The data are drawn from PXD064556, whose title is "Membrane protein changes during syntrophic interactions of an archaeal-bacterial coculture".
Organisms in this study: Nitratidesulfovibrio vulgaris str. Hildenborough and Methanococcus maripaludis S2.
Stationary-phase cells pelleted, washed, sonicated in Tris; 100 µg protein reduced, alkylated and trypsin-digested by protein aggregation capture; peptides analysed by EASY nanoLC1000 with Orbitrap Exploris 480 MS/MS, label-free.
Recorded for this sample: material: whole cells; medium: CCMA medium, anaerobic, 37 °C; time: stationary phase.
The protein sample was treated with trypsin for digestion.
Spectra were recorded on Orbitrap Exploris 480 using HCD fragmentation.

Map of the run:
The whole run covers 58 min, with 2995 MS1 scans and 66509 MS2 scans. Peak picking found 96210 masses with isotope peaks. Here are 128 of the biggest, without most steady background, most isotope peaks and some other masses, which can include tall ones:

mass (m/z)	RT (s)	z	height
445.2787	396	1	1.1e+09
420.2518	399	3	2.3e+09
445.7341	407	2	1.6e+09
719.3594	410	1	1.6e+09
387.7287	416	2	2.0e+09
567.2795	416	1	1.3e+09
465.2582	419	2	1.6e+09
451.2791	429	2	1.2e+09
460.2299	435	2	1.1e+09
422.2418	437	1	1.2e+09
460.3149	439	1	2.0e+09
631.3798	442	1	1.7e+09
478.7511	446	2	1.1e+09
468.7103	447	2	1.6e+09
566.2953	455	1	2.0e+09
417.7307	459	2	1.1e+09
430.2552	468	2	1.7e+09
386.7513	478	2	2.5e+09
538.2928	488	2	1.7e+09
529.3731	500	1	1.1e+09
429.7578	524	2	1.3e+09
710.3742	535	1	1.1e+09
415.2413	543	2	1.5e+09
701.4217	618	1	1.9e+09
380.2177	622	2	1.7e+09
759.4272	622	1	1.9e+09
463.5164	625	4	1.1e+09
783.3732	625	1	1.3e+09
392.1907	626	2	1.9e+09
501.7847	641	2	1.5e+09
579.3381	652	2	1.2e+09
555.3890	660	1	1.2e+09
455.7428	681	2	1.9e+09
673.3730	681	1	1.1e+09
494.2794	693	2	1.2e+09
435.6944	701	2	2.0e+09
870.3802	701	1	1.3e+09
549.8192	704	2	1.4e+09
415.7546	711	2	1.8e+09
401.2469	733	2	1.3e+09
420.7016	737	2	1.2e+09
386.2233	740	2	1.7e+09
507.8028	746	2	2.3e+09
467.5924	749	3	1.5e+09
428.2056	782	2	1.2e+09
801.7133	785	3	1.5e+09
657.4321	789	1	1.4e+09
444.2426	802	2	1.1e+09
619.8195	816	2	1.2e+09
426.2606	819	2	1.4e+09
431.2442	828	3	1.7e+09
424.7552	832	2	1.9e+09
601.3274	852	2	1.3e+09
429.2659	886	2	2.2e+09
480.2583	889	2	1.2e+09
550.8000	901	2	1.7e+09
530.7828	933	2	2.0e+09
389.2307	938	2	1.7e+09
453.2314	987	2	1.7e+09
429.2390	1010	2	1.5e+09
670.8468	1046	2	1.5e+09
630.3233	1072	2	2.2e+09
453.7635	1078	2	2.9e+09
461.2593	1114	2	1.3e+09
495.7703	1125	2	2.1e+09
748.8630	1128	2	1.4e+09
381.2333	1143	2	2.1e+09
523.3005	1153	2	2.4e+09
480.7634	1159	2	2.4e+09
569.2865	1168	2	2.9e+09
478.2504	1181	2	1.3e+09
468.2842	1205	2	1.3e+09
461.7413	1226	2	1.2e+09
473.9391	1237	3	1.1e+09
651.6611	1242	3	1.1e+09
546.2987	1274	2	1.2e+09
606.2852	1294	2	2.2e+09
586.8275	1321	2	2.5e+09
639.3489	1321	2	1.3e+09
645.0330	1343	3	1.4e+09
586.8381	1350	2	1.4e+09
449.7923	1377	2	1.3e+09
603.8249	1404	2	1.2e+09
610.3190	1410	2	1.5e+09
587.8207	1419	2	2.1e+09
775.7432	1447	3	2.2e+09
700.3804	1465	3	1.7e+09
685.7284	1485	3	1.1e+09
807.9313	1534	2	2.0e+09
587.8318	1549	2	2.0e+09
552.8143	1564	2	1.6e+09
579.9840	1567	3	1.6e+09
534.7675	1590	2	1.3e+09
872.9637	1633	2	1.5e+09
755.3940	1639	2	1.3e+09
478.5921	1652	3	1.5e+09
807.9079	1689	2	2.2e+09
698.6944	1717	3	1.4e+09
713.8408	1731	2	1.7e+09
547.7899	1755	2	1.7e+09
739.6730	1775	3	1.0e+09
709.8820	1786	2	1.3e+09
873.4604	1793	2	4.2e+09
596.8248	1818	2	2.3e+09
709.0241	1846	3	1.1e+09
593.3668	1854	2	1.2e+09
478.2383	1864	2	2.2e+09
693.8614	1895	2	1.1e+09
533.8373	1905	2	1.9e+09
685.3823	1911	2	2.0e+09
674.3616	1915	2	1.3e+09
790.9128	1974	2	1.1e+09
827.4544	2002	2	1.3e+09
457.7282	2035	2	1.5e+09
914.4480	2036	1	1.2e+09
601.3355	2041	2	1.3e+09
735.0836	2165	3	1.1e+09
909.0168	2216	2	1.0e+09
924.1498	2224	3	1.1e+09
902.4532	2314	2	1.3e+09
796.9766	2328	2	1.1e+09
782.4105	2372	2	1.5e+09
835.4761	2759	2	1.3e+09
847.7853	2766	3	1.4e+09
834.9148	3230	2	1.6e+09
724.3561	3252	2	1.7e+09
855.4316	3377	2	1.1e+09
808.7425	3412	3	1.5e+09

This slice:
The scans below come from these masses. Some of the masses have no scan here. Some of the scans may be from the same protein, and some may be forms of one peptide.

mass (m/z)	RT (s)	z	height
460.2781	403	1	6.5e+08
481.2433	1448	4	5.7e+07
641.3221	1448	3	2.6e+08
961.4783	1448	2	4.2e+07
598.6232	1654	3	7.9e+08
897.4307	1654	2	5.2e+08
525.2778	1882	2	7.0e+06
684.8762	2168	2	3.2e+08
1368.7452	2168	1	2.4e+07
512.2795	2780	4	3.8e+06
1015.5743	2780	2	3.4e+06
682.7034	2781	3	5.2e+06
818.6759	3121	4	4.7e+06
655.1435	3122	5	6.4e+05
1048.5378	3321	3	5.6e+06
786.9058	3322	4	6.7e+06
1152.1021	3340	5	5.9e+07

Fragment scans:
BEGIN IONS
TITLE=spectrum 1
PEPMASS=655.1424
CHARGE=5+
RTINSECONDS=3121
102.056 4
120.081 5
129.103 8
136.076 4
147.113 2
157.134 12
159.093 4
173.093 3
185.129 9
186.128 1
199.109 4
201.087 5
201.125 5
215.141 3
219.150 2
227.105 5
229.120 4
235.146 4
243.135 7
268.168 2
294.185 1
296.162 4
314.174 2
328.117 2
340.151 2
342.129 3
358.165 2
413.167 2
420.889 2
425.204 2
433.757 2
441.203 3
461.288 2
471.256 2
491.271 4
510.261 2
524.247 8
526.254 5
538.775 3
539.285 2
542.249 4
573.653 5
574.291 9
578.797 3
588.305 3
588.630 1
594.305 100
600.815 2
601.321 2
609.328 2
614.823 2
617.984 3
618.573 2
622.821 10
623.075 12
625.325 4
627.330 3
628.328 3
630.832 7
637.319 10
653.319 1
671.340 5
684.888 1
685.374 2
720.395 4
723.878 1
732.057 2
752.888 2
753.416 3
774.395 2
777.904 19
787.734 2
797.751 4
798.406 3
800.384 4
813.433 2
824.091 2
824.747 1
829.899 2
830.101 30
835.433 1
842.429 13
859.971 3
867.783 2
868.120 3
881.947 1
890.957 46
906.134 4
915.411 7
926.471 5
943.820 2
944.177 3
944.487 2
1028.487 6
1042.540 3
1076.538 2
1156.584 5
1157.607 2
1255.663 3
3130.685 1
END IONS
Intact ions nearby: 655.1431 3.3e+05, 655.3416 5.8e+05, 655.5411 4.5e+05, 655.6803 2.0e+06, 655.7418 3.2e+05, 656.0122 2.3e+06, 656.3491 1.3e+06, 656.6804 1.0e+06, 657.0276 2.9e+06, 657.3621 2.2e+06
Proposed peptide: EALELDIPAELRAAFEGWLAGKDDAEASRK (0.90)
Source protein: Pyruvate:ferredoxin oxidoreductase (poR, Q726T1, Nitratidesulfovibrio vulgaris)
Marked peaks:
830.101,y(23)+++
574.291,y(11)++
129.103,y(1)-H2O
630.832,y(12)++
201.087,b(2)
120.081,imm F
906.134,y(25)+++
296.162,b(3)-H2O
159.093,imm W
102.056,a(1)
797.751,y(22)+++
538.775,y(10)++
173.093,a(2)
1042.540,b(29)+++
868.120,y(24)+++ isotope
425.204,b(4)-H2O
420.889,y(12)+++
1076.538,y(10)
510.261,y(9)++
461.288,y(4)
314.174,b(3)
147.113,y(1)
943.820,y(26)+++
867.783,y(24)+++
653.319,b(6)-H2O
723.878,y(13)++
Further peaks fit a co-eluting peptide: LAPEDALVKLDEFFMAR, charge 3, m/z 655.68; its peaks: b(2) 185.129, b(5) 526.254, y(5) 671.340, y(6) 800.384, y(7) 915.411, y(8) 1028.487, y(9) 1156.584, y(10) 1255.663

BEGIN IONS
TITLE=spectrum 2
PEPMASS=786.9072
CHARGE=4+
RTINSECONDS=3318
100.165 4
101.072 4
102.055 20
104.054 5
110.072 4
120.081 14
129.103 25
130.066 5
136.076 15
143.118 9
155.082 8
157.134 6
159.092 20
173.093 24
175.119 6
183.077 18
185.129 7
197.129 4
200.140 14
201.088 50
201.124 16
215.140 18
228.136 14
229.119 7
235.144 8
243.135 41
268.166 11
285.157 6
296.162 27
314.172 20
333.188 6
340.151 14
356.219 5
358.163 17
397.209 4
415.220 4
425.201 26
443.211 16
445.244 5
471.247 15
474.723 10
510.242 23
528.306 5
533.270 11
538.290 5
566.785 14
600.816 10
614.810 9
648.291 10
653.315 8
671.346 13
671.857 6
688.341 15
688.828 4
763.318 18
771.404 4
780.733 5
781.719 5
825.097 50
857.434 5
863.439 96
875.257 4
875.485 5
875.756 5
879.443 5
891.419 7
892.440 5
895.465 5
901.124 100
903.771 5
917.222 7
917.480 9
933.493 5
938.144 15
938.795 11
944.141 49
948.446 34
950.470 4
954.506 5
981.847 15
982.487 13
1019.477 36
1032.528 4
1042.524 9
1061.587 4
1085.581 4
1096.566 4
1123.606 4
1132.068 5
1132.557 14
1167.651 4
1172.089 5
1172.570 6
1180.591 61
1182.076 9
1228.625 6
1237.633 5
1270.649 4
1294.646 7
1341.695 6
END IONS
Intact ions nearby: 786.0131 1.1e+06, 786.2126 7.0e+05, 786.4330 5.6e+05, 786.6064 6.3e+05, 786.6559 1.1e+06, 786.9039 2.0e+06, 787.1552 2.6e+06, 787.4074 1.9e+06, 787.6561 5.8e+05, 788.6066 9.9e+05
Proposed peptide: EALELDIPAELRAAFEGWLAGKDDAEASR with an M+1 precursor (0.99)
Source protein: Pyruvate:ferredoxin oxidoreductase (poR, Q726T1, Nitratidesulfovibrio vulgaris)
Marked peaks:
901.124,y(25)+++
863.439,y(24)+++
1180.591,y(22)++
201.088,b(2)
825.097,y(23)+++
944.141,y(26)+++
243.135,LE internal
1019.477,y(10)
948.446,y(9)
296.162,b(3)-H2O
425.201,b(4)-H2O
173.093,a(2)
510.242,y(10)++
314.172,b(3)
102.055,a(1)
159.092,imm W
215.140,LE-CO internal
183.077,b(2)-H2O
763.318,y(7)
358.163,ELD internal
201.124,LD-CO internal
443.211,b(4)
688.341,y(13)++
471.247,LELD internal
981.847,y(27)+++
120.081,imm F
1132.557,y(11)
566.785,y(11)++
340.151,ELD-H2O internal
533.270,y(5)
474.723,y(9)++
648.291,y(6)
653.315,b(6)-H2O
185.129,AL internal
229.119,LD internal
1294.646,y(24)++
891.419,y(8)
157.134,AL-CO internal
175.119,y(1)
333.188,y(3)
1228.625,y(23)-NH3++
1341.695,b(25)++
538.290,b(5)-H2O
356.219,LEL internal
1132.068,y(21)++
1172.089,y(22)-NH3++
397.209,DIPA internal
415.220,a(4)

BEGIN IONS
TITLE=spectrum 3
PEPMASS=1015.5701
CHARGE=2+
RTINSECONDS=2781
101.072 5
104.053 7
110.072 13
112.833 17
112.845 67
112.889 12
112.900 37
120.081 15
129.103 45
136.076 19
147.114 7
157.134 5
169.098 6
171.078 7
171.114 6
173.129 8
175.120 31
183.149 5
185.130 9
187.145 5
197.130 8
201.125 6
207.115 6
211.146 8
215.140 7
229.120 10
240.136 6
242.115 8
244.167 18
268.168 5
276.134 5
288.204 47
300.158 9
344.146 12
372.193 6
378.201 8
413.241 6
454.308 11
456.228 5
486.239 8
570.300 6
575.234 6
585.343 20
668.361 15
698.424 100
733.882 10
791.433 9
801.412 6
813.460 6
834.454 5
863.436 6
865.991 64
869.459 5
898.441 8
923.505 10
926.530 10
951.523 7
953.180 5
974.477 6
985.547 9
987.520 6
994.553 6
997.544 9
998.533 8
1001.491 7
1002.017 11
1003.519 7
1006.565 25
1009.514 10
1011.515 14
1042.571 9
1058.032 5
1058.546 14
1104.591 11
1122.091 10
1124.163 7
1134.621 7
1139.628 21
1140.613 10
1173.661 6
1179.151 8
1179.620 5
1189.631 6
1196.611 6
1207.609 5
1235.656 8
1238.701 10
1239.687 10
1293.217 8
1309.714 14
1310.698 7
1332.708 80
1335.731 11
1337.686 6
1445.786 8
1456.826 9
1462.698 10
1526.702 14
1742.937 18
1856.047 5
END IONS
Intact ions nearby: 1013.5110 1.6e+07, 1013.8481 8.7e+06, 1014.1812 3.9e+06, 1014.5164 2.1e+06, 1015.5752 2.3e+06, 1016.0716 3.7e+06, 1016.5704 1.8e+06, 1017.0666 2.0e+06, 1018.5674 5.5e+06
Proposed peptide: LADLVKEALELDIPAELR, carrying a sodium ion in place of a proton (+21.982 Da) at an undetermined site (0.90)
Source protein: Pyruvate:ferredoxin oxidoreductase (poR, Q726T1, Nitratidesulfovibrio vulgaris)
Marked peaks:
698.424,y(6)
1332.708,b(12)
865.991,y(15)++
288.204,y(2)
175.120,y(1)
1006.565,prec-H2O++
585.343,y(5)
1742.937,b(16)
1104.591,b(10)
1239.687,y(11)
923.505,y(16)++
926.530,y(8)
300.158,b(3)
791.433,b(7)
185.130,b(2)
1445.786,b(13)
413.241,b(4)
813.460,y(7)
157.134,a(2)

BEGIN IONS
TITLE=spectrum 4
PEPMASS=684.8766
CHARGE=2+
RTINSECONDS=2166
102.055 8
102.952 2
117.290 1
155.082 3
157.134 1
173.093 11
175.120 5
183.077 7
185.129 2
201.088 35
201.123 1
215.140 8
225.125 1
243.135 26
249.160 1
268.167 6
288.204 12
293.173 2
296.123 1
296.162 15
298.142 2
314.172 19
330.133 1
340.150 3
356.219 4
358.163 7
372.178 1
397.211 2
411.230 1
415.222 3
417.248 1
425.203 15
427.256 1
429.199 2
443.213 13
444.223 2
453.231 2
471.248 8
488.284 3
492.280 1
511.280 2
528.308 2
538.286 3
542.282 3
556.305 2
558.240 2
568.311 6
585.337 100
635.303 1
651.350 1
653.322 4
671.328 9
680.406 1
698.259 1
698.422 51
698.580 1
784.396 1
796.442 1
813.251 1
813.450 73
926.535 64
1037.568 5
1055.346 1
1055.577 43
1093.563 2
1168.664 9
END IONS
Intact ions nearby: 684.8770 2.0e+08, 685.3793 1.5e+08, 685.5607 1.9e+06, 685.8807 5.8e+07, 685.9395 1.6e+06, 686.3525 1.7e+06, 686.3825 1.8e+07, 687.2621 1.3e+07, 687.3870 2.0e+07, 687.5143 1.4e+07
Compared with scan 3, the neutral mass is about 661.39 Da lighter. The peaks in common include scan 3's y(1), y(2), y(5), y(6), y(7) and y(8). Moved by the same mass: scan 3's b(10) to 443.213 (b(4) here), b(12) to 671.328 (b(6) here).
Proposed peptide: EALELDIPAELR (0.99)
Source protein: Pyruvate:ferredoxin oxidoreductase (poR, Q726T1, Nitratidesulfovibrio vulgaris)
Marked peaks:
585.337,y(5)
813.450,y(7)
926.535,y(8)
698.422,y(6)
1055.577,y(9)
201.088,b(2)
243.135,LE internal
314.172,b(3)
296.162,b(3)-H2O
425.203,b(4)-H2O
443.213,b(4)
288.204,y(2)
173.093,a(2)
1168.664,y(10)
671.328,b(6)
102.055,a(1)
471.248,LELD internal
215.140,LE-CO internal
183.077,b(2)-H2O
358.163,ELD internal
568.311,y(5)-NH3
1037.568,y(9)-H2O
175.120,y(1)
356.219,LEL internal
653.322,b(6)-H2O
538.286,b(5)-H2O
415.222,a(4)
340.150,ELD-H2O internal
488.284,y(4)
185.129,AL internal
397.211,DIPA internal
556.305,b(5)
298.142,PAE internal
528.308,a(5)
417.248,y(3)
225.125,LE-H2O internal
157.134,AL-CO internal
427.256,ALEL internal
680.406,y(6)-H2O

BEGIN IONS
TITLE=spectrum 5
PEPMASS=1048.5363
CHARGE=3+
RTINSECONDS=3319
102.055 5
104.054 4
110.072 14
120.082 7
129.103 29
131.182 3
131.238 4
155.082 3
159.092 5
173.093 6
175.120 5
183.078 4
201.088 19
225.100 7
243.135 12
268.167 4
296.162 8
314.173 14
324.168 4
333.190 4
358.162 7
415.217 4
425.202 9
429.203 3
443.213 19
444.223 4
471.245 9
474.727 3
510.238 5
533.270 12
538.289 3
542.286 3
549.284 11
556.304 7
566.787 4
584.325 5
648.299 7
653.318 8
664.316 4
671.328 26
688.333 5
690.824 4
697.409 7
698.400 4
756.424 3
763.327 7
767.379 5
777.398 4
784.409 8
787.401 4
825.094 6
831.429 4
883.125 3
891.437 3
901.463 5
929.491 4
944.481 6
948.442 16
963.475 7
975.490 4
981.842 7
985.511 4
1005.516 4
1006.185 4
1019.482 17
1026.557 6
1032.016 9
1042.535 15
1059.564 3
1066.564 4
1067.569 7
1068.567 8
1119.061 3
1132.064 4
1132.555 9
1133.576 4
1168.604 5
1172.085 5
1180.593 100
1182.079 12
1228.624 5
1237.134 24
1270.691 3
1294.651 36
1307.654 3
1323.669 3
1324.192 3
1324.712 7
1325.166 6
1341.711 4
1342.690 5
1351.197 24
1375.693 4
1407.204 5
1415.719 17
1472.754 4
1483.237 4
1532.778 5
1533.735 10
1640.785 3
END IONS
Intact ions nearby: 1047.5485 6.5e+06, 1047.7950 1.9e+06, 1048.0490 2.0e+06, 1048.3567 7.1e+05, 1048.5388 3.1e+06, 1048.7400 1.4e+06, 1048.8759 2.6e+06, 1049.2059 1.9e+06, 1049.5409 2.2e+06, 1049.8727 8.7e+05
Relative to scan 1, the neutral mass is about 128.09 Da lighter. The peaks in common include that scan's b(2) and b(3). Shifted by that mass, divided by the ion's charge: that scan's y(10) to 948.442 (y(9) here), y(10)++ to 474.727 (y(9)++ here), y(11)++ to 510.238 (y(10)++ here), y(12)++ to 566.787 (y(11)++ here).
Proposed peptide: EALELDIPAELRAAFEGWLAGKDDAEASR (0.99)
Source protein: Pyruvate:ferredoxin oxidoreductase (poR, Q726T1, Nitratidesulfovibrio vulgaris)
Marked peaks:
1180.593,y(22)++
1294.651,y(24)++
671.328,b(6)
1351.197,y(25)++
1237.134,y(23)++
201.088,b(2)
443.213,b(4)
1415.719,y(26)++
1019.482,y(10)
948.442,y(9)
1042.535,prec-H2O+++
314.173,b(3)
533.270,y(5)
243.135,LE internal
1032.016,y(19)++
471.245,LELD internal
1132.555,y(11)
425.202,b(4)-H2O
296.162,b(3)-H2O
784.409,b(7)
653.318,b(6)-H2O
648.299,y(6)
981.842,y(27)+++
763.327,y(7)
556.304,b(5)
120.082,imm F
358.162,ELD internal
173.093,a(2)
510.238,y(10)++
1172.085,y(22)-NH3++
1342.690,y(25)-NH3++
175.120,y(1)
688.333,y(13)++
159.092,imm W
102.055,a(1)
1407.204,y(26)-NH3++
1228.624,y(23)-NH3++
333.190,y(3)
975.490,y(18)++
1132.064,y(21)++
566.787,y(11)++
444.223,y(4)-H2O
1005.516,y(28)+++
183.078,b(2)-H2O
538.289,b(5)-H2O
474.727,y(9)++

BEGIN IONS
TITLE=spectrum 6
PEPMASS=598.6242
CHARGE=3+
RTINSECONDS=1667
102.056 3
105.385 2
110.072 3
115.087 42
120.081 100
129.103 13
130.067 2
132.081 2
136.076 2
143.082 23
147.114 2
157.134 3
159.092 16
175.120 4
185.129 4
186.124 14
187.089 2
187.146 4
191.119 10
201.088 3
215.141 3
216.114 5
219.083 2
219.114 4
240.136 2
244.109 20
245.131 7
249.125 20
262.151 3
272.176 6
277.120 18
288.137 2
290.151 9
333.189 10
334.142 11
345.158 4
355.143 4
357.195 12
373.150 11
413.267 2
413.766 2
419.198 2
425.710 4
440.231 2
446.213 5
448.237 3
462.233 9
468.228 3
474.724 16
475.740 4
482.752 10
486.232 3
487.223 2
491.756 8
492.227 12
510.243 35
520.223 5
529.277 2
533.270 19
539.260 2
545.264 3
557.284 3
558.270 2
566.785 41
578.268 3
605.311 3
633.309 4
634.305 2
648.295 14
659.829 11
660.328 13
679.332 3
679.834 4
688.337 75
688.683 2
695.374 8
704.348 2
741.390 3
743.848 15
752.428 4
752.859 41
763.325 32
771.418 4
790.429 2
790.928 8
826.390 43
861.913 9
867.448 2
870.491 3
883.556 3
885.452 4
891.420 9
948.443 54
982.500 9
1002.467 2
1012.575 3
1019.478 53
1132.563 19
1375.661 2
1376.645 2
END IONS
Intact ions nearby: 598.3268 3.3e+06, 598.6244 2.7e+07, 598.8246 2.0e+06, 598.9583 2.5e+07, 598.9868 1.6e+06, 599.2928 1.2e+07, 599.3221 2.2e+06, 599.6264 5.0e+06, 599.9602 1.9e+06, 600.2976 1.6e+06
Compared with scan 5, this peptide measures about 1349.74 Da lighter. Shared peaks include scan 5's y(7), y(9), y(9)++, y(10), y(10)++, y(11), y(11)++ and y(13)++.
Proposed peptide: AAFEGWLAGKDDAEASR (0.99)
Source protein: Pyruvate:ferredoxin oxidoreductase (poR, Q726T1, Nitratidesulfovibrio vulgaris)
Marked peaks:
120.081,imm F
688.337,y(13)++
948.443,y(9)
1019.478,y(10)
826.390,y(15)++
115.087,a(2)
752.859,y(14)++
566.785,y(11)++
510.243,y(10)++
763.325,y(7)
143.082,b(2)
249.125,FE-CO internal
244.109,GW internal
533.270,y(5)
1132.563,y(11)
277.120,FE internal
474.724,y(9)++
159.092,imm W
743.848,y(14)-H2O++
648.295,y(6)
186.124,GK internal
660.328,y(12)++ isotope
357.195,GWL internal
373.150,EGW internal
334.142,FEG internal
659.829,y(12)++
333.189,y(3)
191.119,AF-CO internal
290.151,b(3)
462.233,y(4)
891.420,y(8)
861.913,y(16)++
520.223,FEGW internal
216.114,GW-CO internal
446.213,y(8)++
355.143,EGW-H2O internal
175.120,y(1)
219.114,AF internal
185.129,LA internal
679.834,y(13)-H2O++ isotope
102.056,imm E
157.134,LA-CO internal
201.088,AE internal
679.332,y(13)-H2O++
262.151,y(2)
558.270,y(11)-NH3++
1375.661,y(13)
419.198,b(4)

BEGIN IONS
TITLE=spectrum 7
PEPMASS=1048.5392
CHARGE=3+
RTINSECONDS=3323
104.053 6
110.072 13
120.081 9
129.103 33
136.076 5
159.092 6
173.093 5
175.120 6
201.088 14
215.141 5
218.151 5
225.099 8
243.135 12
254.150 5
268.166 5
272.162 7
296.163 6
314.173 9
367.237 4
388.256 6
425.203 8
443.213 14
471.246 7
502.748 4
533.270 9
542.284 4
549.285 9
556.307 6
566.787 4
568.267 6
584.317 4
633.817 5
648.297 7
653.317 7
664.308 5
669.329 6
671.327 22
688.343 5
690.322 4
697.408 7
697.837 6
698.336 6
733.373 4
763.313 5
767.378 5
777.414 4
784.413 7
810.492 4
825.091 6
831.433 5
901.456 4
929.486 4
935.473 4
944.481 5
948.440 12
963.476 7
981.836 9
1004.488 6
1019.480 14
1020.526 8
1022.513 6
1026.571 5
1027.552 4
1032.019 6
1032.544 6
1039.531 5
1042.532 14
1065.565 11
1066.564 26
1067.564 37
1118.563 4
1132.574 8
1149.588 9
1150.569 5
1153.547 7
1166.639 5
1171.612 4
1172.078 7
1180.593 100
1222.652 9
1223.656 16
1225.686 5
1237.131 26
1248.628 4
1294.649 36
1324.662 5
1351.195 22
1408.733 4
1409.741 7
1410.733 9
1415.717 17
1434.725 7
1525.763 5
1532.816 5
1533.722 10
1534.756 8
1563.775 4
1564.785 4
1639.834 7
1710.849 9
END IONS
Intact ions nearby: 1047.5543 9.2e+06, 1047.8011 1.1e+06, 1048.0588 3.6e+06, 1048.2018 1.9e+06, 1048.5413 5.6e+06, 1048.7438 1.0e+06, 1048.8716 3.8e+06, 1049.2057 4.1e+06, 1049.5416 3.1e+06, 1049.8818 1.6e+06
The same precursor as scan 5 and at about the same time. The peaks in common include scan 5's y(13)++, y(19)++, y(22)++, y(23)++, y(24)++, y(25)++, y(26)++ and y(27)+++.
Proposed peptide: EALELDIPAELRAAFEGWLAGKDDAEASR (0.99)
Source protein: Pyruvate:ferredoxin oxidoreductase (poR, Q726T1, Nitratidesulfovibrio vulgaris)
Marked peaks:
1180.593,y(22)++
1294.649,y(24)++
1237.131,y(23)++
1351.195,y(25)++
671.327,b(6)
1415.717,y(26)++
1042.532,prec-H2O+++
1019.480,y(10)
201.088,b(2)
443.213,b(4)
948.440,y(9)
243.135,LE internal
120.081,imm F
981.836,y(27)+++
314.173,b(3)
533.270,y(5)
1132.574,y(11)
425.203,b(4)-H2O
471.246,LELD internal
1172.078,y(22)-NH3++
784.413,b(7)
648.297,y(6)
653.317,b(6)-H2O
159.092,imm W
1032.019,y(19)++
175.120,y(1)
296.163,b(3)-H2O
556.307,b(5)
173.093,a(2)
688.343,y(13)++
215.141,LE-CO internal
1118.563,b(21)-NH3++
566.787,y(11)++
Further peaks fit a co-eluting peptide: HTVPNSADLSMLAGALEGEVENEFELGLAK, charge 3, m/z 1047.86; its peaks: y(2) 218.151, y(4) 388.256, b(5) 549.285, y(10) 1149.588, y(13) 1434.725

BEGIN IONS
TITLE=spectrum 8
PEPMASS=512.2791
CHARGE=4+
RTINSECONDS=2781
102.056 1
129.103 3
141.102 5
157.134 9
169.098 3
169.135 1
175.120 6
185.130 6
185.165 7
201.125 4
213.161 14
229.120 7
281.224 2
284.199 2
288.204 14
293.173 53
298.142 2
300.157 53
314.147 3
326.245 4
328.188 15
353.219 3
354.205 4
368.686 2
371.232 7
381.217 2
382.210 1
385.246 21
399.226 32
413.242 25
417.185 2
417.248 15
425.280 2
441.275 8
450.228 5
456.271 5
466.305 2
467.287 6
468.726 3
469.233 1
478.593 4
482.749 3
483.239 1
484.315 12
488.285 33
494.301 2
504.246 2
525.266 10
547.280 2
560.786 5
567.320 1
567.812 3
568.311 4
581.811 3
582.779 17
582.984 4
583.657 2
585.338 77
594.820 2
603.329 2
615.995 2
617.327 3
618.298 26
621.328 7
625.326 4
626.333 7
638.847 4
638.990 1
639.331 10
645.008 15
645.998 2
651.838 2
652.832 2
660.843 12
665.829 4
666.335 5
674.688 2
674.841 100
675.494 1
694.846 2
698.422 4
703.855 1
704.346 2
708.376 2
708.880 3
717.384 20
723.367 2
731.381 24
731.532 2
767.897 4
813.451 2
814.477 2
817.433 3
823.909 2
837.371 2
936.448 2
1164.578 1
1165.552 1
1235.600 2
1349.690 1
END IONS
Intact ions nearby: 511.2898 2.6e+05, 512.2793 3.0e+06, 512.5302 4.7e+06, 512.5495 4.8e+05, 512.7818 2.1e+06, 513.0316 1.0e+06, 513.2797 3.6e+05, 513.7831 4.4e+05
Compared with scan 3, the neutral mass is about 15.96 Da heavier. Shared peaks include scan 3's b(2), b(3), b(4), y(1), y(2), y(5), y(6) and y(7).
Proposed peptide: LADLVKEALELDIPAELR + a calcium ion in place of two protons (+37.947 Da) (site open) (0.90)
Source protein: Pyruvate:ferredoxin oxidoreductase (poR, Q726T1, Nitratidesulfovibrio vulgaris)
Marked peaks:
674.841,b(12)++
585.338,y(5)
293.173,y(5)++
300.157,b(3)
488.285,y(4)
399.226,ADLV internal
413.242,b(4)
731.381,b(13)++
385.246,a(4)
417.248,y(3)
328.188,DLV internal
645.008,y(17)+++
288.204,y(2)
213.161,LV internal
639.331,y(11)++
157.134,a(2)
185.165,LV-CO internal
229.120,DL internal
621.328,y(16)+++
185.130,b(2)
175.120,y(1)
666.335,b(12)-H2O++ isotope
560.786,b(10)++
141.102,PA-CO internal
665.829,b(12)-H2O++
201.125,DL-CO internal
767.897,y(13)++
568.311,y(5)-NH3
698.422,y(6)
582.984,y(15)+++
817.433,y(14)++
169.098,PA internal
617.327,b(11)++
298.142,PAE internal
813.451,y(7)
694.846,y(12)-H2O++
494.301,b(5)-H2O
102.056,imm E
703.855,y(12)++

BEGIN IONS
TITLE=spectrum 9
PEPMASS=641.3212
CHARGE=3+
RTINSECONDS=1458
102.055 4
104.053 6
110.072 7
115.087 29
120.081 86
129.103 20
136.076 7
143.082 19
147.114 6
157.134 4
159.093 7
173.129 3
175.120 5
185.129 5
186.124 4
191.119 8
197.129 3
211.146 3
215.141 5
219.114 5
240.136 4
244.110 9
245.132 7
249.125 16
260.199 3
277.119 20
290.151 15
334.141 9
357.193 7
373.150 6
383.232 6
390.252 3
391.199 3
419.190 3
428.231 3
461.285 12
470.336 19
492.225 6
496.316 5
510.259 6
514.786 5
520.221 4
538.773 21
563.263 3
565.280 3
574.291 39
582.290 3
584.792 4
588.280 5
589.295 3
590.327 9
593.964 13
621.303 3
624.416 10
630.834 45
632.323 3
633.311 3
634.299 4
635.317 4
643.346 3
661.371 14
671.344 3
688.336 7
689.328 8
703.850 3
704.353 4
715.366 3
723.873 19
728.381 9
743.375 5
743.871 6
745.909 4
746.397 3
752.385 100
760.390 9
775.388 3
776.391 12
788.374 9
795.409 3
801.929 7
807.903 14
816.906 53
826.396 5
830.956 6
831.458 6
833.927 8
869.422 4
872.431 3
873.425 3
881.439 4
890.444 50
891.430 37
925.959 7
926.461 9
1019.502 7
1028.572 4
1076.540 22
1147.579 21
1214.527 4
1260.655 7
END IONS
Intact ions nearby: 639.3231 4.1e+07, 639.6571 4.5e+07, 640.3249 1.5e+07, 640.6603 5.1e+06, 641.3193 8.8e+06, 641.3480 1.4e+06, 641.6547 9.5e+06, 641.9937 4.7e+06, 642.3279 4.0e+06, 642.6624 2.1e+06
Relative to scan 6, the neutral mass is about 128.09 Da heavier. Shared peaks include scan 6's b(2), b(3) and b(4). Shifted by that mass: scan 6's y(2) to 390.252 (y(3) here), y(3) to 461.285 (y(4) here), y(4) to 590.327 (y(5) here), y(5) to 661.371 (y(6) here), y(6) to 776.391 (y(7) here).
Proposed peptide: AAFEGWLAGKDDAEASRK (0.99)
Source protein: Pyruvate:ferredoxin oxidoreductase (poR, Q726T1, Nitratidesulfovibrio vulgaris)
Marked peaks:
752.385,y(14)++
120.081,imm F
816.906,y(15)++
890.444,y(16)++
630.834,y(12)++
574.291,y(11)++
891.430,y(8)
115.087,a(2)
1076.540,y(10)
538.773,y(10)++
1147.579,y(11)
277.119,FE internal
129.103,y(1)-H2O
143.082,b(2)
723.873,y(13)++
249.125,FE-CO internal
290.151,b(3)
661.371,y(6)
807.903,y(15)-H2O++
593.964,y(16)+++
461.285,y(4)
776.391,y(7)
334.141,FEG internal
590.327,y(5)
926.461,y(17)++ isotope
244.110,GW internal
191.119,AF-CO internal
925.959,y(17)++
1260.655,y(12)
357.193,GWL internal
159.093,imm W
373.150,EGW internal
147.114,y(1)
510.259,y(9)++
743.871,y(14)-NH3++
219.114,AF internal
743.375,y(14)-H2O++
185.129,LA internal
157.134,LA-CO internal
881.439,y(16)-H2O++
635.317,prec-H2O+++
102.055,imm E
186.124,GK internal
520.221,FEGW internal
565.280,b(11)-NH3++
419.190,b(4)
428.231,GWLA internal
390.252,y(3)
715.366,y(13)-NH3++
391.199,a(4)
775.388,b(7)

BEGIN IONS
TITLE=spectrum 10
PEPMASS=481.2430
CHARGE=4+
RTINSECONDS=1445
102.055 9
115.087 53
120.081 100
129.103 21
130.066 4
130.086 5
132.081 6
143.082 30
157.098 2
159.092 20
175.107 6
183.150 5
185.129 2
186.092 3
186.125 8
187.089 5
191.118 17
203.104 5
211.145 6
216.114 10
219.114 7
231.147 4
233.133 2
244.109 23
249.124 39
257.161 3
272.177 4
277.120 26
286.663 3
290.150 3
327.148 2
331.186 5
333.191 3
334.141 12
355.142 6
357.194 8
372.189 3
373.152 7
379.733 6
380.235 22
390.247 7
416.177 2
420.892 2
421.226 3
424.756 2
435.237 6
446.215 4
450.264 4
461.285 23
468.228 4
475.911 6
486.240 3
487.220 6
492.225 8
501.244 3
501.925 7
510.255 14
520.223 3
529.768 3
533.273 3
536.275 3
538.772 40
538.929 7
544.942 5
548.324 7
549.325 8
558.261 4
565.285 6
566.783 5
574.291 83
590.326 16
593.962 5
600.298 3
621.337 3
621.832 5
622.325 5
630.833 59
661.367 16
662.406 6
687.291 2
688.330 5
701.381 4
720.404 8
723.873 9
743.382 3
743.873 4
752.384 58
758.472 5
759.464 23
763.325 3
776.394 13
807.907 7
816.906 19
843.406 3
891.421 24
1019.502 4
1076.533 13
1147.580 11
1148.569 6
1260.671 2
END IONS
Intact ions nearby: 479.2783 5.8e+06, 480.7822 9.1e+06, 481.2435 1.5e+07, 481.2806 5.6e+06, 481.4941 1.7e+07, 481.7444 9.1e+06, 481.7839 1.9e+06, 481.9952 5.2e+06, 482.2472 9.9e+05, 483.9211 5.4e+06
The same neutral mass as scan 9, in a different charge state and at about the same time. Shared peaks include that scan's y(11), y(11)++, y(12), y(12)++, y(13)++, y(14)++, y(15)++ and y(16)+++.
Proposed peptide: AAFEGWLAGKDDAEASRK (0.99)
Source protein: Pyruvate:ferredoxin oxidoreductase (poR, Q726T1, Nitratidesulfovibrio vulgaris)
Marked peaks:
120.081,imm F
574.291,y(11)++
630.833,y(12)++
752.384,y(14)++
115.087,a(2)
538.772,y(10)++
249.124,FE-CO internal
143.082,b(2)
277.120,FE internal
891.421,y(8)
461.285,y(4)
244.109,GW internal
129.103,y(1)-H2O
159.092,imm W
816.906,y(15)++
191.118,AF-CO internal
590.326,y(5)
661.367,y(6)
776.394,y(7)
1076.533,y(10)
334.141,FEG internal
1147.580,y(11)
216.114,GW-CO internal
723.873,y(13)++
102.055,imm E
186.125,GK internal
357.194,GWL internal
219.114,AF internal
501.925,y(14)+++
807.907,y(15)-H2O++
390.247,y(3)
373.152,EGW internal
355.142,EGW-H2O internal
565.285,y(11)-H2O++
544.942,y(15)+++
593.962,y(16)+++
622.325,y(12)-NH3++
621.832,y(12)-H2O++
130.086,y(1)-NH3
331.186,y(6)++
446.215,y(8)++
231.147,y(4)++
743.873,y(14)-NH3++
529.768,y(10)-H2O++
372.189,AGKD internal
743.382,y(14)-H2O++
486.240,EGWL internal
286.663,y(5)-H2O++
257.161,AGK internal
290.150,b(3)
421.226,y(12)+++ isotope
520.223,FEGW internal
185.129,LA internal
420.892,y(12)+++
1260.671,y(12)
416.177,GKDD internal

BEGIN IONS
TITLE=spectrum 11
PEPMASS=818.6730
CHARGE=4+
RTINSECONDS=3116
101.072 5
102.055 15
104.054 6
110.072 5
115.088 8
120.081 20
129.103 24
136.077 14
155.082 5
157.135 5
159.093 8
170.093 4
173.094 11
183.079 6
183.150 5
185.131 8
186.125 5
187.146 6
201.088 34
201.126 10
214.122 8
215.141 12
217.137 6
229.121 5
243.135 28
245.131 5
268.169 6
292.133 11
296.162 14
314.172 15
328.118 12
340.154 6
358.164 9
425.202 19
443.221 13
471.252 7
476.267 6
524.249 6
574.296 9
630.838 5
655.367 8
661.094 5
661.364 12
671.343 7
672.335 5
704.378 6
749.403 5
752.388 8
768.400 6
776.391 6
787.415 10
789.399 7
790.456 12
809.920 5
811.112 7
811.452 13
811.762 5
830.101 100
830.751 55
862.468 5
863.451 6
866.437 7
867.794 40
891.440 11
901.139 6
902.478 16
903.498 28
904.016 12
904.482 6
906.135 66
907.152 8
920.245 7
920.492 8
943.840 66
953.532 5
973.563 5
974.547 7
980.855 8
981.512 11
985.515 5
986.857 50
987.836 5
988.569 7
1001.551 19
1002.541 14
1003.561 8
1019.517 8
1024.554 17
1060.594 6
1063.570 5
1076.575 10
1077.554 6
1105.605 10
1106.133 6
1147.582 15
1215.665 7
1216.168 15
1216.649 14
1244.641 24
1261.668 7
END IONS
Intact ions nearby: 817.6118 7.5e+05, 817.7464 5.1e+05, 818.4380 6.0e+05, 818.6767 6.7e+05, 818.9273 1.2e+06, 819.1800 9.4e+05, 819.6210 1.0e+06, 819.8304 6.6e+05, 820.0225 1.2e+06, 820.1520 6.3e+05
The same neutral mass as scan 1, at another charge and at about the same time. Shared peaks include that scan's b(2), b(3), y(11)++, y(12)++, y(23)+++, y(24)+++, y(25)+++ and y(26)+++.
Proposed peptide: EALELDIPAELRAAFEGWLAGKDDAEASRK (0.90)
Source protein: Pyruvate:ferredoxin oxidoreductase (poR, Q726T1, Nitratidesulfovibrio vulgaris)
Marked peaks:
830.101,y(23)+++
906.135,y(25)+++
943.840,y(26)+++
986.857,y(27)+++
867.794,y(24)+++
201.088,b(2)
243.135,LE internal
129.103,y(1)-H2O
1244.641,y(23)++
120.081,imm F
425.202,b(4)-H2O
1024.554,y(28)+++
102.055,a(1)
314.172,b(3)
1147.582,y(11)
296.162,b(3)-H2O
443.221,b(4)
811.452,b(15)-H2O++
661.364,y(6)
215.141,LE-CO internal
173.094,a(2)
891.440,y(8)
201.126,LD-CO internal
574.296,y(11)++
358.164,ELD internal
752.388,y(14)++
1019.517,y(9)
159.093,imm W
185.131,AL internal
671.343,b(6)
471.252,LELD internal
340.154,ELD-H2O internal
183.079,b(2)-H2O
863.451,b(8)-H2O
904.482,b(17)-H2O++
776.391,y(7)
157.135,AL-CO internal
186.125,GK internal
229.121,LD internal
630.838,y(12)++
Further peaks fit a co-eluting peptide: AFIERGDLVPDDITIPMVLETLKSKGANGWLLDGFPR, charge 5, m/z 817.65; its peaks: y(4) 476.267, y(6) 704.378, b(7) 789.399, b(8) 902.478, b(9) 1001.551

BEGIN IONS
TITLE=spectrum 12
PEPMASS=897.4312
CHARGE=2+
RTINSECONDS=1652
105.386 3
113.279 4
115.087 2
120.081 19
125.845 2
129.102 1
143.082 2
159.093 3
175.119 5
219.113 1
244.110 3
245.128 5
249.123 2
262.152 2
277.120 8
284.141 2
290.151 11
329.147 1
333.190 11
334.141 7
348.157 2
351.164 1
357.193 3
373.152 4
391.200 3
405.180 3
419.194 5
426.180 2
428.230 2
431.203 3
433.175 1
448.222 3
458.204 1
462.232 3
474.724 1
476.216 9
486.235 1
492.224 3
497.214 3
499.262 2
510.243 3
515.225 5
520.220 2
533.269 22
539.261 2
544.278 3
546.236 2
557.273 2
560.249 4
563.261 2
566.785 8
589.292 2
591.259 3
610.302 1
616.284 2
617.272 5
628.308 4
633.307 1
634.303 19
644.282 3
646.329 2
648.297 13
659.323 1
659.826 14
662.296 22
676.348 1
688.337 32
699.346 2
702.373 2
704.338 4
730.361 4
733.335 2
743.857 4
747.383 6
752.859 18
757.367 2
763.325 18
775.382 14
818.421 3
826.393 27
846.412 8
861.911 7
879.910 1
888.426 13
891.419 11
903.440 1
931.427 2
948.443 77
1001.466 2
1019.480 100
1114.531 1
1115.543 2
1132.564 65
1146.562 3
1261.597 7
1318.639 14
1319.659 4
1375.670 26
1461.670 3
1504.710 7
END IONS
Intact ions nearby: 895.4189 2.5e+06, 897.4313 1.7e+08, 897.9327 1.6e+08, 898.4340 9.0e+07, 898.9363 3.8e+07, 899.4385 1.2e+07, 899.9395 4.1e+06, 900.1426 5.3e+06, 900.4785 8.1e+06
Same neutral mass as scan 6, at another charge and at about the same time. Recurring here: that scan's y(11), y(11)++, y(12)++, y(13), y(13)++, y(14)++, y(15)++ and y(16)++.
Proposed peptide: AAFEGWLAGKDDAEASR (0.99)
Source protein: Pyruvate:ferredoxin oxidoreductase (poR, Q726T1, Nitratidesulfovibrio vulgaris)
Marked peaks:
1019.480,y(10)
948.443,y(9)
1132.564,y(11)
688.337,y(13)++
826.393,y(15)++
1375.670,y(13)
533.269,y(5)
662.296,b(6)
120.081,imm F
634.303,a(6)
752.859,y(14)++
763.325,y(7)
775.382,b(7)
1318.639,y(12)
659.826,y(12)++
648.297,y(6)
888.426,prec-H2O++
290.151,b(3)
891.419,y(8)
333.190,y(3)
476.216,b(5)
846.412,b(8)
566.785,y(11)++
277.120,FE internal
1504.710,y(14)
861.911,y(16)++
334.141,FEG internal
1261.597,b(12)
747.383,a(7)
245.128,y(2)-NH3
175.119,y(1)
419.194,b(4)
743.857,y(14)-H2O++
373.152,EGW internal
448.222,a(5)
244.110,GW internal
391.200,a(4)
462.232,y(4)
357.193,GWL internal
159.093,imm W
1146.562,b(11)
405.180,AFEG internal
510.243,y(10)++
818.421,a(8)
1461.670,b(14)
644.282,b(6)-H2O
520.220,FEGW internal
262.152,y(2)
757.367,b(7)-H2O
428.230,GWLA internal
143.082,b(2)
1001.466,y(10)-H2O
348.157,AFE internal
249.123,FE-CO internal
1115.543,y(11)-NH3
115.087,a(2)
486.235,EGWL internal
219.113,AF internal
903.440,b(9)
458.204,b(5)-H2O
474.724,y(9)++

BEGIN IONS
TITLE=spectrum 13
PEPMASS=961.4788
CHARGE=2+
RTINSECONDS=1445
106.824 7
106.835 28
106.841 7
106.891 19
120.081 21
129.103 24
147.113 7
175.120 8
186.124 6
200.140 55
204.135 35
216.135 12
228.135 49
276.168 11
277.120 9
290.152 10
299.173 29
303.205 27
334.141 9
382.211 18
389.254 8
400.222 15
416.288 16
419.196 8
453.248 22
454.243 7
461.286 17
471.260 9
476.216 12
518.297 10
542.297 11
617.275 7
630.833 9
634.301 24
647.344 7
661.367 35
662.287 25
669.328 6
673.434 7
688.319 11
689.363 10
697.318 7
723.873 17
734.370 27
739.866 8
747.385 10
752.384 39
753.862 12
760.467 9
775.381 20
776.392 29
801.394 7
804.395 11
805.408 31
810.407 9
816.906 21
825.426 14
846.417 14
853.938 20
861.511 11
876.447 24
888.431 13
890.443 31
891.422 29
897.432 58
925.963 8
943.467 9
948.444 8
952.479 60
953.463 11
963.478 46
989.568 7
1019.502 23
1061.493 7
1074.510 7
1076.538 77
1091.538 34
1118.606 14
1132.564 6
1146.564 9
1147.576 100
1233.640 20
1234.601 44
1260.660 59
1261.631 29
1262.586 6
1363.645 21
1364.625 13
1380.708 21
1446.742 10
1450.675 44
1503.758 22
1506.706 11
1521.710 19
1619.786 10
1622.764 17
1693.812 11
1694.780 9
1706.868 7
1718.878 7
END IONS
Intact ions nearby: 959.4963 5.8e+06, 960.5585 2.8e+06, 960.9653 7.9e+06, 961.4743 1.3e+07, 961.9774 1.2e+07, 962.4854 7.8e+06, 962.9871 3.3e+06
Same neutral mass as scan 10, in a different charge state and at about the same time. Recurring here: that scan's y(8), y(10), y(11), y(12), y(12)++, y(13)++, y(14)++ and y(15)++.
Proposed peptide: AAFEGWLAGKDDAEASRK (0.99)
Source protein: Pyruvate:ferredoxin oxidoreductase (poR, Q726T1, Nitratidesulfovibrio vulgaris)
Marked peaks:
1147.576,y(11)
1076.538,y(10)
952.479,prec-H2O++
1260.660,y(12)
752.384,y(14)++
661.367,y(6)
890.443,y(16)++
891.422,y(8)
776.392,y(7)
129.103,y(1)-H2O
1503.758,y(14)
816.906,y(15)++
120.081,imm F
775.381,b(7)
723.873,y(13)++
461.286,y(4)
846.417,b(8)
888.431,b(17)++
476.216,b(5)
290.152,b(3)
1446.742,y(13)
747.385,a(7)
334.141,FEG internal
1146.564,b(11)
630.833,y(12)++
419.196,b(4)
925.963,y(17)++
147.113,y(1)

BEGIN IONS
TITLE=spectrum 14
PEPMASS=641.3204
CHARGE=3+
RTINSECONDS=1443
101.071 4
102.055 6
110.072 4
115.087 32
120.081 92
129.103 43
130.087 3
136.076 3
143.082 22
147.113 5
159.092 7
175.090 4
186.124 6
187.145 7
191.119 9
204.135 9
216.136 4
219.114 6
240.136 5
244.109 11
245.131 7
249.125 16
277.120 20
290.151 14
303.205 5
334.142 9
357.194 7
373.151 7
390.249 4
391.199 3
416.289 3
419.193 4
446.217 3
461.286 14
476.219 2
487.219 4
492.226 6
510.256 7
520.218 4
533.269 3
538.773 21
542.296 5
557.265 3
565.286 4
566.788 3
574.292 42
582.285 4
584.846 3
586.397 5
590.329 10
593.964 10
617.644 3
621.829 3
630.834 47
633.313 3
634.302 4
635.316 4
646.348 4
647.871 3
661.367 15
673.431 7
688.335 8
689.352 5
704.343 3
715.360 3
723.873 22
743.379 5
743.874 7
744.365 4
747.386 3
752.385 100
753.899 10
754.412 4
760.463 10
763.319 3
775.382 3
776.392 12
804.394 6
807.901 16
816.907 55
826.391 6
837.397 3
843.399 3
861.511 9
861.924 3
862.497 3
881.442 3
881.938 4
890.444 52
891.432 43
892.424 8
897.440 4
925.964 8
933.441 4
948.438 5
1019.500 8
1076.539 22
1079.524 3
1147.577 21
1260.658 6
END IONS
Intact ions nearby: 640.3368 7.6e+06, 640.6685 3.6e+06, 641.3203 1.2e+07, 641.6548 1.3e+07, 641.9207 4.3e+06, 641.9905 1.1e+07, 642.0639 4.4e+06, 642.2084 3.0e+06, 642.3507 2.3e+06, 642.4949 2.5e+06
Same precursor as scan 9 and at about the same time. The peaks in common include that scan's y(12), y(12)++, y(13)++, y(14)++, y(15)++, y(16)++, y(16)+++ and y(17)++.
Proposed peptide: AAFEGWLAGKDDAEASRK (0.99)
Source protein: Pyruvate:ferredoxin oxidoreductase (poR, Q726T1, Nitratidesulfovibrio vulgaris)
Marked peaks:
752.385,y(14)++
120.081,imm F
816.907,y(15)++
890.444,y(16)++
630.834,y(12)++
129.103,y(1)-H2O
574.292,y(11)++
115.087,a(2)
1076.539,y(10)
723.873,y(13)++
143.082,b(2)
1147.577,y(11)
538.773,y(10)++
277.120,FE internal
249.125,FE-CO internal
807.901,y(15)-H2O++
661.367,y(6)
461.286,y(4)
290.151,b(3)
776.392,y(7)
244.109,GW internal
593.964,y(16)+++
590.329,y(5)
191.119,AF-CO internal
334.142,FEG internal
925.964,y(17)++
159.092,imm W
357.194,GWL internal
373.151,EGW internal
743.874,y(14)-NH3++
186.124,GK internal
102.055,imm E
219.114,AF internal
1260.658,y(12)
147.113,y(1)
743.379,y(14)-H2O++
520.218,FEGW internal
565.286,y(11)-H2O++
419.193,b(4)
881.938,y(16)-H2O++ isotope
390.249,y(3)
635.316,prec-H2O+++
130.087,y(1)-NH3
621.829,y(12)-H2O++
391.199,a(4)
617.644,y(17)+++
747.386,a(7)
881.442,y(16)-H2O++
446.217,y(8)++
715.360,y(13)-NH3++
775.382,b(7)
476.219,b(5)

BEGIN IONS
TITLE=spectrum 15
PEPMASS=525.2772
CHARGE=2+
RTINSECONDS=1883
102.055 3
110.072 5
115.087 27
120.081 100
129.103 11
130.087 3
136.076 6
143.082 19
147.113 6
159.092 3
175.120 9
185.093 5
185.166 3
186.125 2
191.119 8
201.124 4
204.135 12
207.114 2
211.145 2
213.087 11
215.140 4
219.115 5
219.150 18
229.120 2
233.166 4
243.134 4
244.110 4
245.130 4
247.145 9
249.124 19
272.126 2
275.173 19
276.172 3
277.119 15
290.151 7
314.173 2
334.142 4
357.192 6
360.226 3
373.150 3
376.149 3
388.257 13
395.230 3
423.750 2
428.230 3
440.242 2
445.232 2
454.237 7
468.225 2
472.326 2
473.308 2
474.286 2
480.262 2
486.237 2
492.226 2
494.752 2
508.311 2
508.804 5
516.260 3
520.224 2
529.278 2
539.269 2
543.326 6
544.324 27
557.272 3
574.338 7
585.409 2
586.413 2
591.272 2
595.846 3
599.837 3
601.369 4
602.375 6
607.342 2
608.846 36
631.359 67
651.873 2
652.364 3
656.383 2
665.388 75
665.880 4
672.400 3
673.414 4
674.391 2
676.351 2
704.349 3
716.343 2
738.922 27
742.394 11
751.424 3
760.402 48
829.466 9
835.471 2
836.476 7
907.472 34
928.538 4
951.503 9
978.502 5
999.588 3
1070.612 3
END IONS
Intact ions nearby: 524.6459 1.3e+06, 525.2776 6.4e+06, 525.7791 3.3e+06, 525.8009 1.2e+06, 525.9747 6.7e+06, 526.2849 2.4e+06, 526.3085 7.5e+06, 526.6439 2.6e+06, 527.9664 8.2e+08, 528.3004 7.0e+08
Relative to scan 12, this peptide measures about 744.31 Da lighter. Shared peaks include that scan's b(2) and b(3). Moved by the same mass: that scan's y(8) to 147.113 (y(1) here), y(9) to 204.135 (y(2) here), y(10) to 275.173 (y(3) here), y(11) to 388.257 (y(4) here), y(12) to 574.338 (y(5) here).
Proposed peptide: AAFEGWLAGK (0.99)
Source protein: Pyruvate:ferredoxin oxidoreductase (poR, Q726T1, Nitratidesulfovibrio vulgaris)
Marked peaks:
120.081,imm F
631.359,y(6)
760.402,y(7)
907.472,y(8)
115.087,a(2)
143.082,b(2)
249.124,FE-CO internal
275.173,y(3)
277.119,FE internal
388.257,y(4)
204.135,y(2)
742.394,y(7)-H2O
129.103,y(1)-H2O
191.119,AF-CO internal
574.338,y(5)
454.237,y(8)++
290.151,b(3)
147.113,y(1)
357.192,GWL internal
978.502,y(9)
219.115,AF internal
244.110,GW internal
334.142,FEG internal
373.150,EGW internal
102.055,imm E
130.087,y(1)-NH3
159.092,imm W
428.230,GWLA internal
445.232,y(8)-H2O++
486.237,EGWL internal
186.125,y(2)-H2O
520.224,FEGW internal

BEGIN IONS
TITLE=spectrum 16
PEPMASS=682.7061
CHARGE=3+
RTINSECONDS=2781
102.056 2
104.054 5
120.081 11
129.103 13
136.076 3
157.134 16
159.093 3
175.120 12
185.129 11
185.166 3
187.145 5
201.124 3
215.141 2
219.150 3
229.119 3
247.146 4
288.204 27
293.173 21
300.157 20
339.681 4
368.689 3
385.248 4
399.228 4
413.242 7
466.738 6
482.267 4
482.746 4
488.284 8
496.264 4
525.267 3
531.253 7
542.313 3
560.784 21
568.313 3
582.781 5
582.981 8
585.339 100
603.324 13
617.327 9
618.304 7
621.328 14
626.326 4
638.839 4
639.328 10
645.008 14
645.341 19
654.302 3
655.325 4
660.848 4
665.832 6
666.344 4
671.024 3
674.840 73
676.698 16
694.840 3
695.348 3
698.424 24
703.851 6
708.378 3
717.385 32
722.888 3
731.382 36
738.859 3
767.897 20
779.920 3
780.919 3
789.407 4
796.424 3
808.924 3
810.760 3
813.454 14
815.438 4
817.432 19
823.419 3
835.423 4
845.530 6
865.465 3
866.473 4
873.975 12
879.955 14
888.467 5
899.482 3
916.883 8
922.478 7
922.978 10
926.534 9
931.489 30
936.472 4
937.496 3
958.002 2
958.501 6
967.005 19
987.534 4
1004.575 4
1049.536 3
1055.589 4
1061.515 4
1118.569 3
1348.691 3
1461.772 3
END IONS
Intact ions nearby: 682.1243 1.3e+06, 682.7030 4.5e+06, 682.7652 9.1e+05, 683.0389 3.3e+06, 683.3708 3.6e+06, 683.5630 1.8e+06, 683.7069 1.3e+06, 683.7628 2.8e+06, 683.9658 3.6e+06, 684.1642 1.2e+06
Proposed peptide: unknown

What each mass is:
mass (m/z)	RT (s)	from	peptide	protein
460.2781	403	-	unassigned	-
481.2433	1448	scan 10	AAFEGWLAGKDDAEASRK	poR
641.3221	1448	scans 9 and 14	AAFEGWLAGKDDAEASRK	poR
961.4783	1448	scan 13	AAFEGWLAGKDDAEASRK	poR
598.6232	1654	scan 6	AAFEGWLAGKDDAEASR	poR
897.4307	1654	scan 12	AAFEGWLAGKDDAEASR	poR
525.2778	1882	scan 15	AAFEGWLAGK	poR
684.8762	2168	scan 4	EALELDIPAELR	poR
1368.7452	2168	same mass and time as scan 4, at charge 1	EALELDIPAELR	poR
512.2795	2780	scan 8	LADLVKEALELDIPAELR with a calcium ion in place of two protons (+37.947 Da) (unlocalised)	poR
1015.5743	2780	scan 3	LADLVKEALELDIPAELR and a sodium ion in place of a proton (+21.982 Da), position not fixed by the fragments	poR
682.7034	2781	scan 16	unassigned	-
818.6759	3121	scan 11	EALELDIPAELRAAFEGWLAGKDDAEASRK	poR
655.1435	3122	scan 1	EALELDIPAELRAAFEGWLAGKDDAEASRK	poR
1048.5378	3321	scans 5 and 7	EALELDIPAELRAAFEGWLAGKDDAEASR	poR
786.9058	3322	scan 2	EALELDIPAELRAAFEGWLAGKDDAEASR with an M+1 precursor	poR
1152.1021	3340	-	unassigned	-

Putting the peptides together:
- Scans 1, 2, 3, 4, 5, 6, 7, 8, 9, 10, 11, 12, 13, 14 and 15: 7 peptides of Pyruvate:ferredoxin oxidoreductase (poR, Q726T1, Nitratidesulfovibrio vulgaris). These scans cover residues 890-925 of its 1215 residues.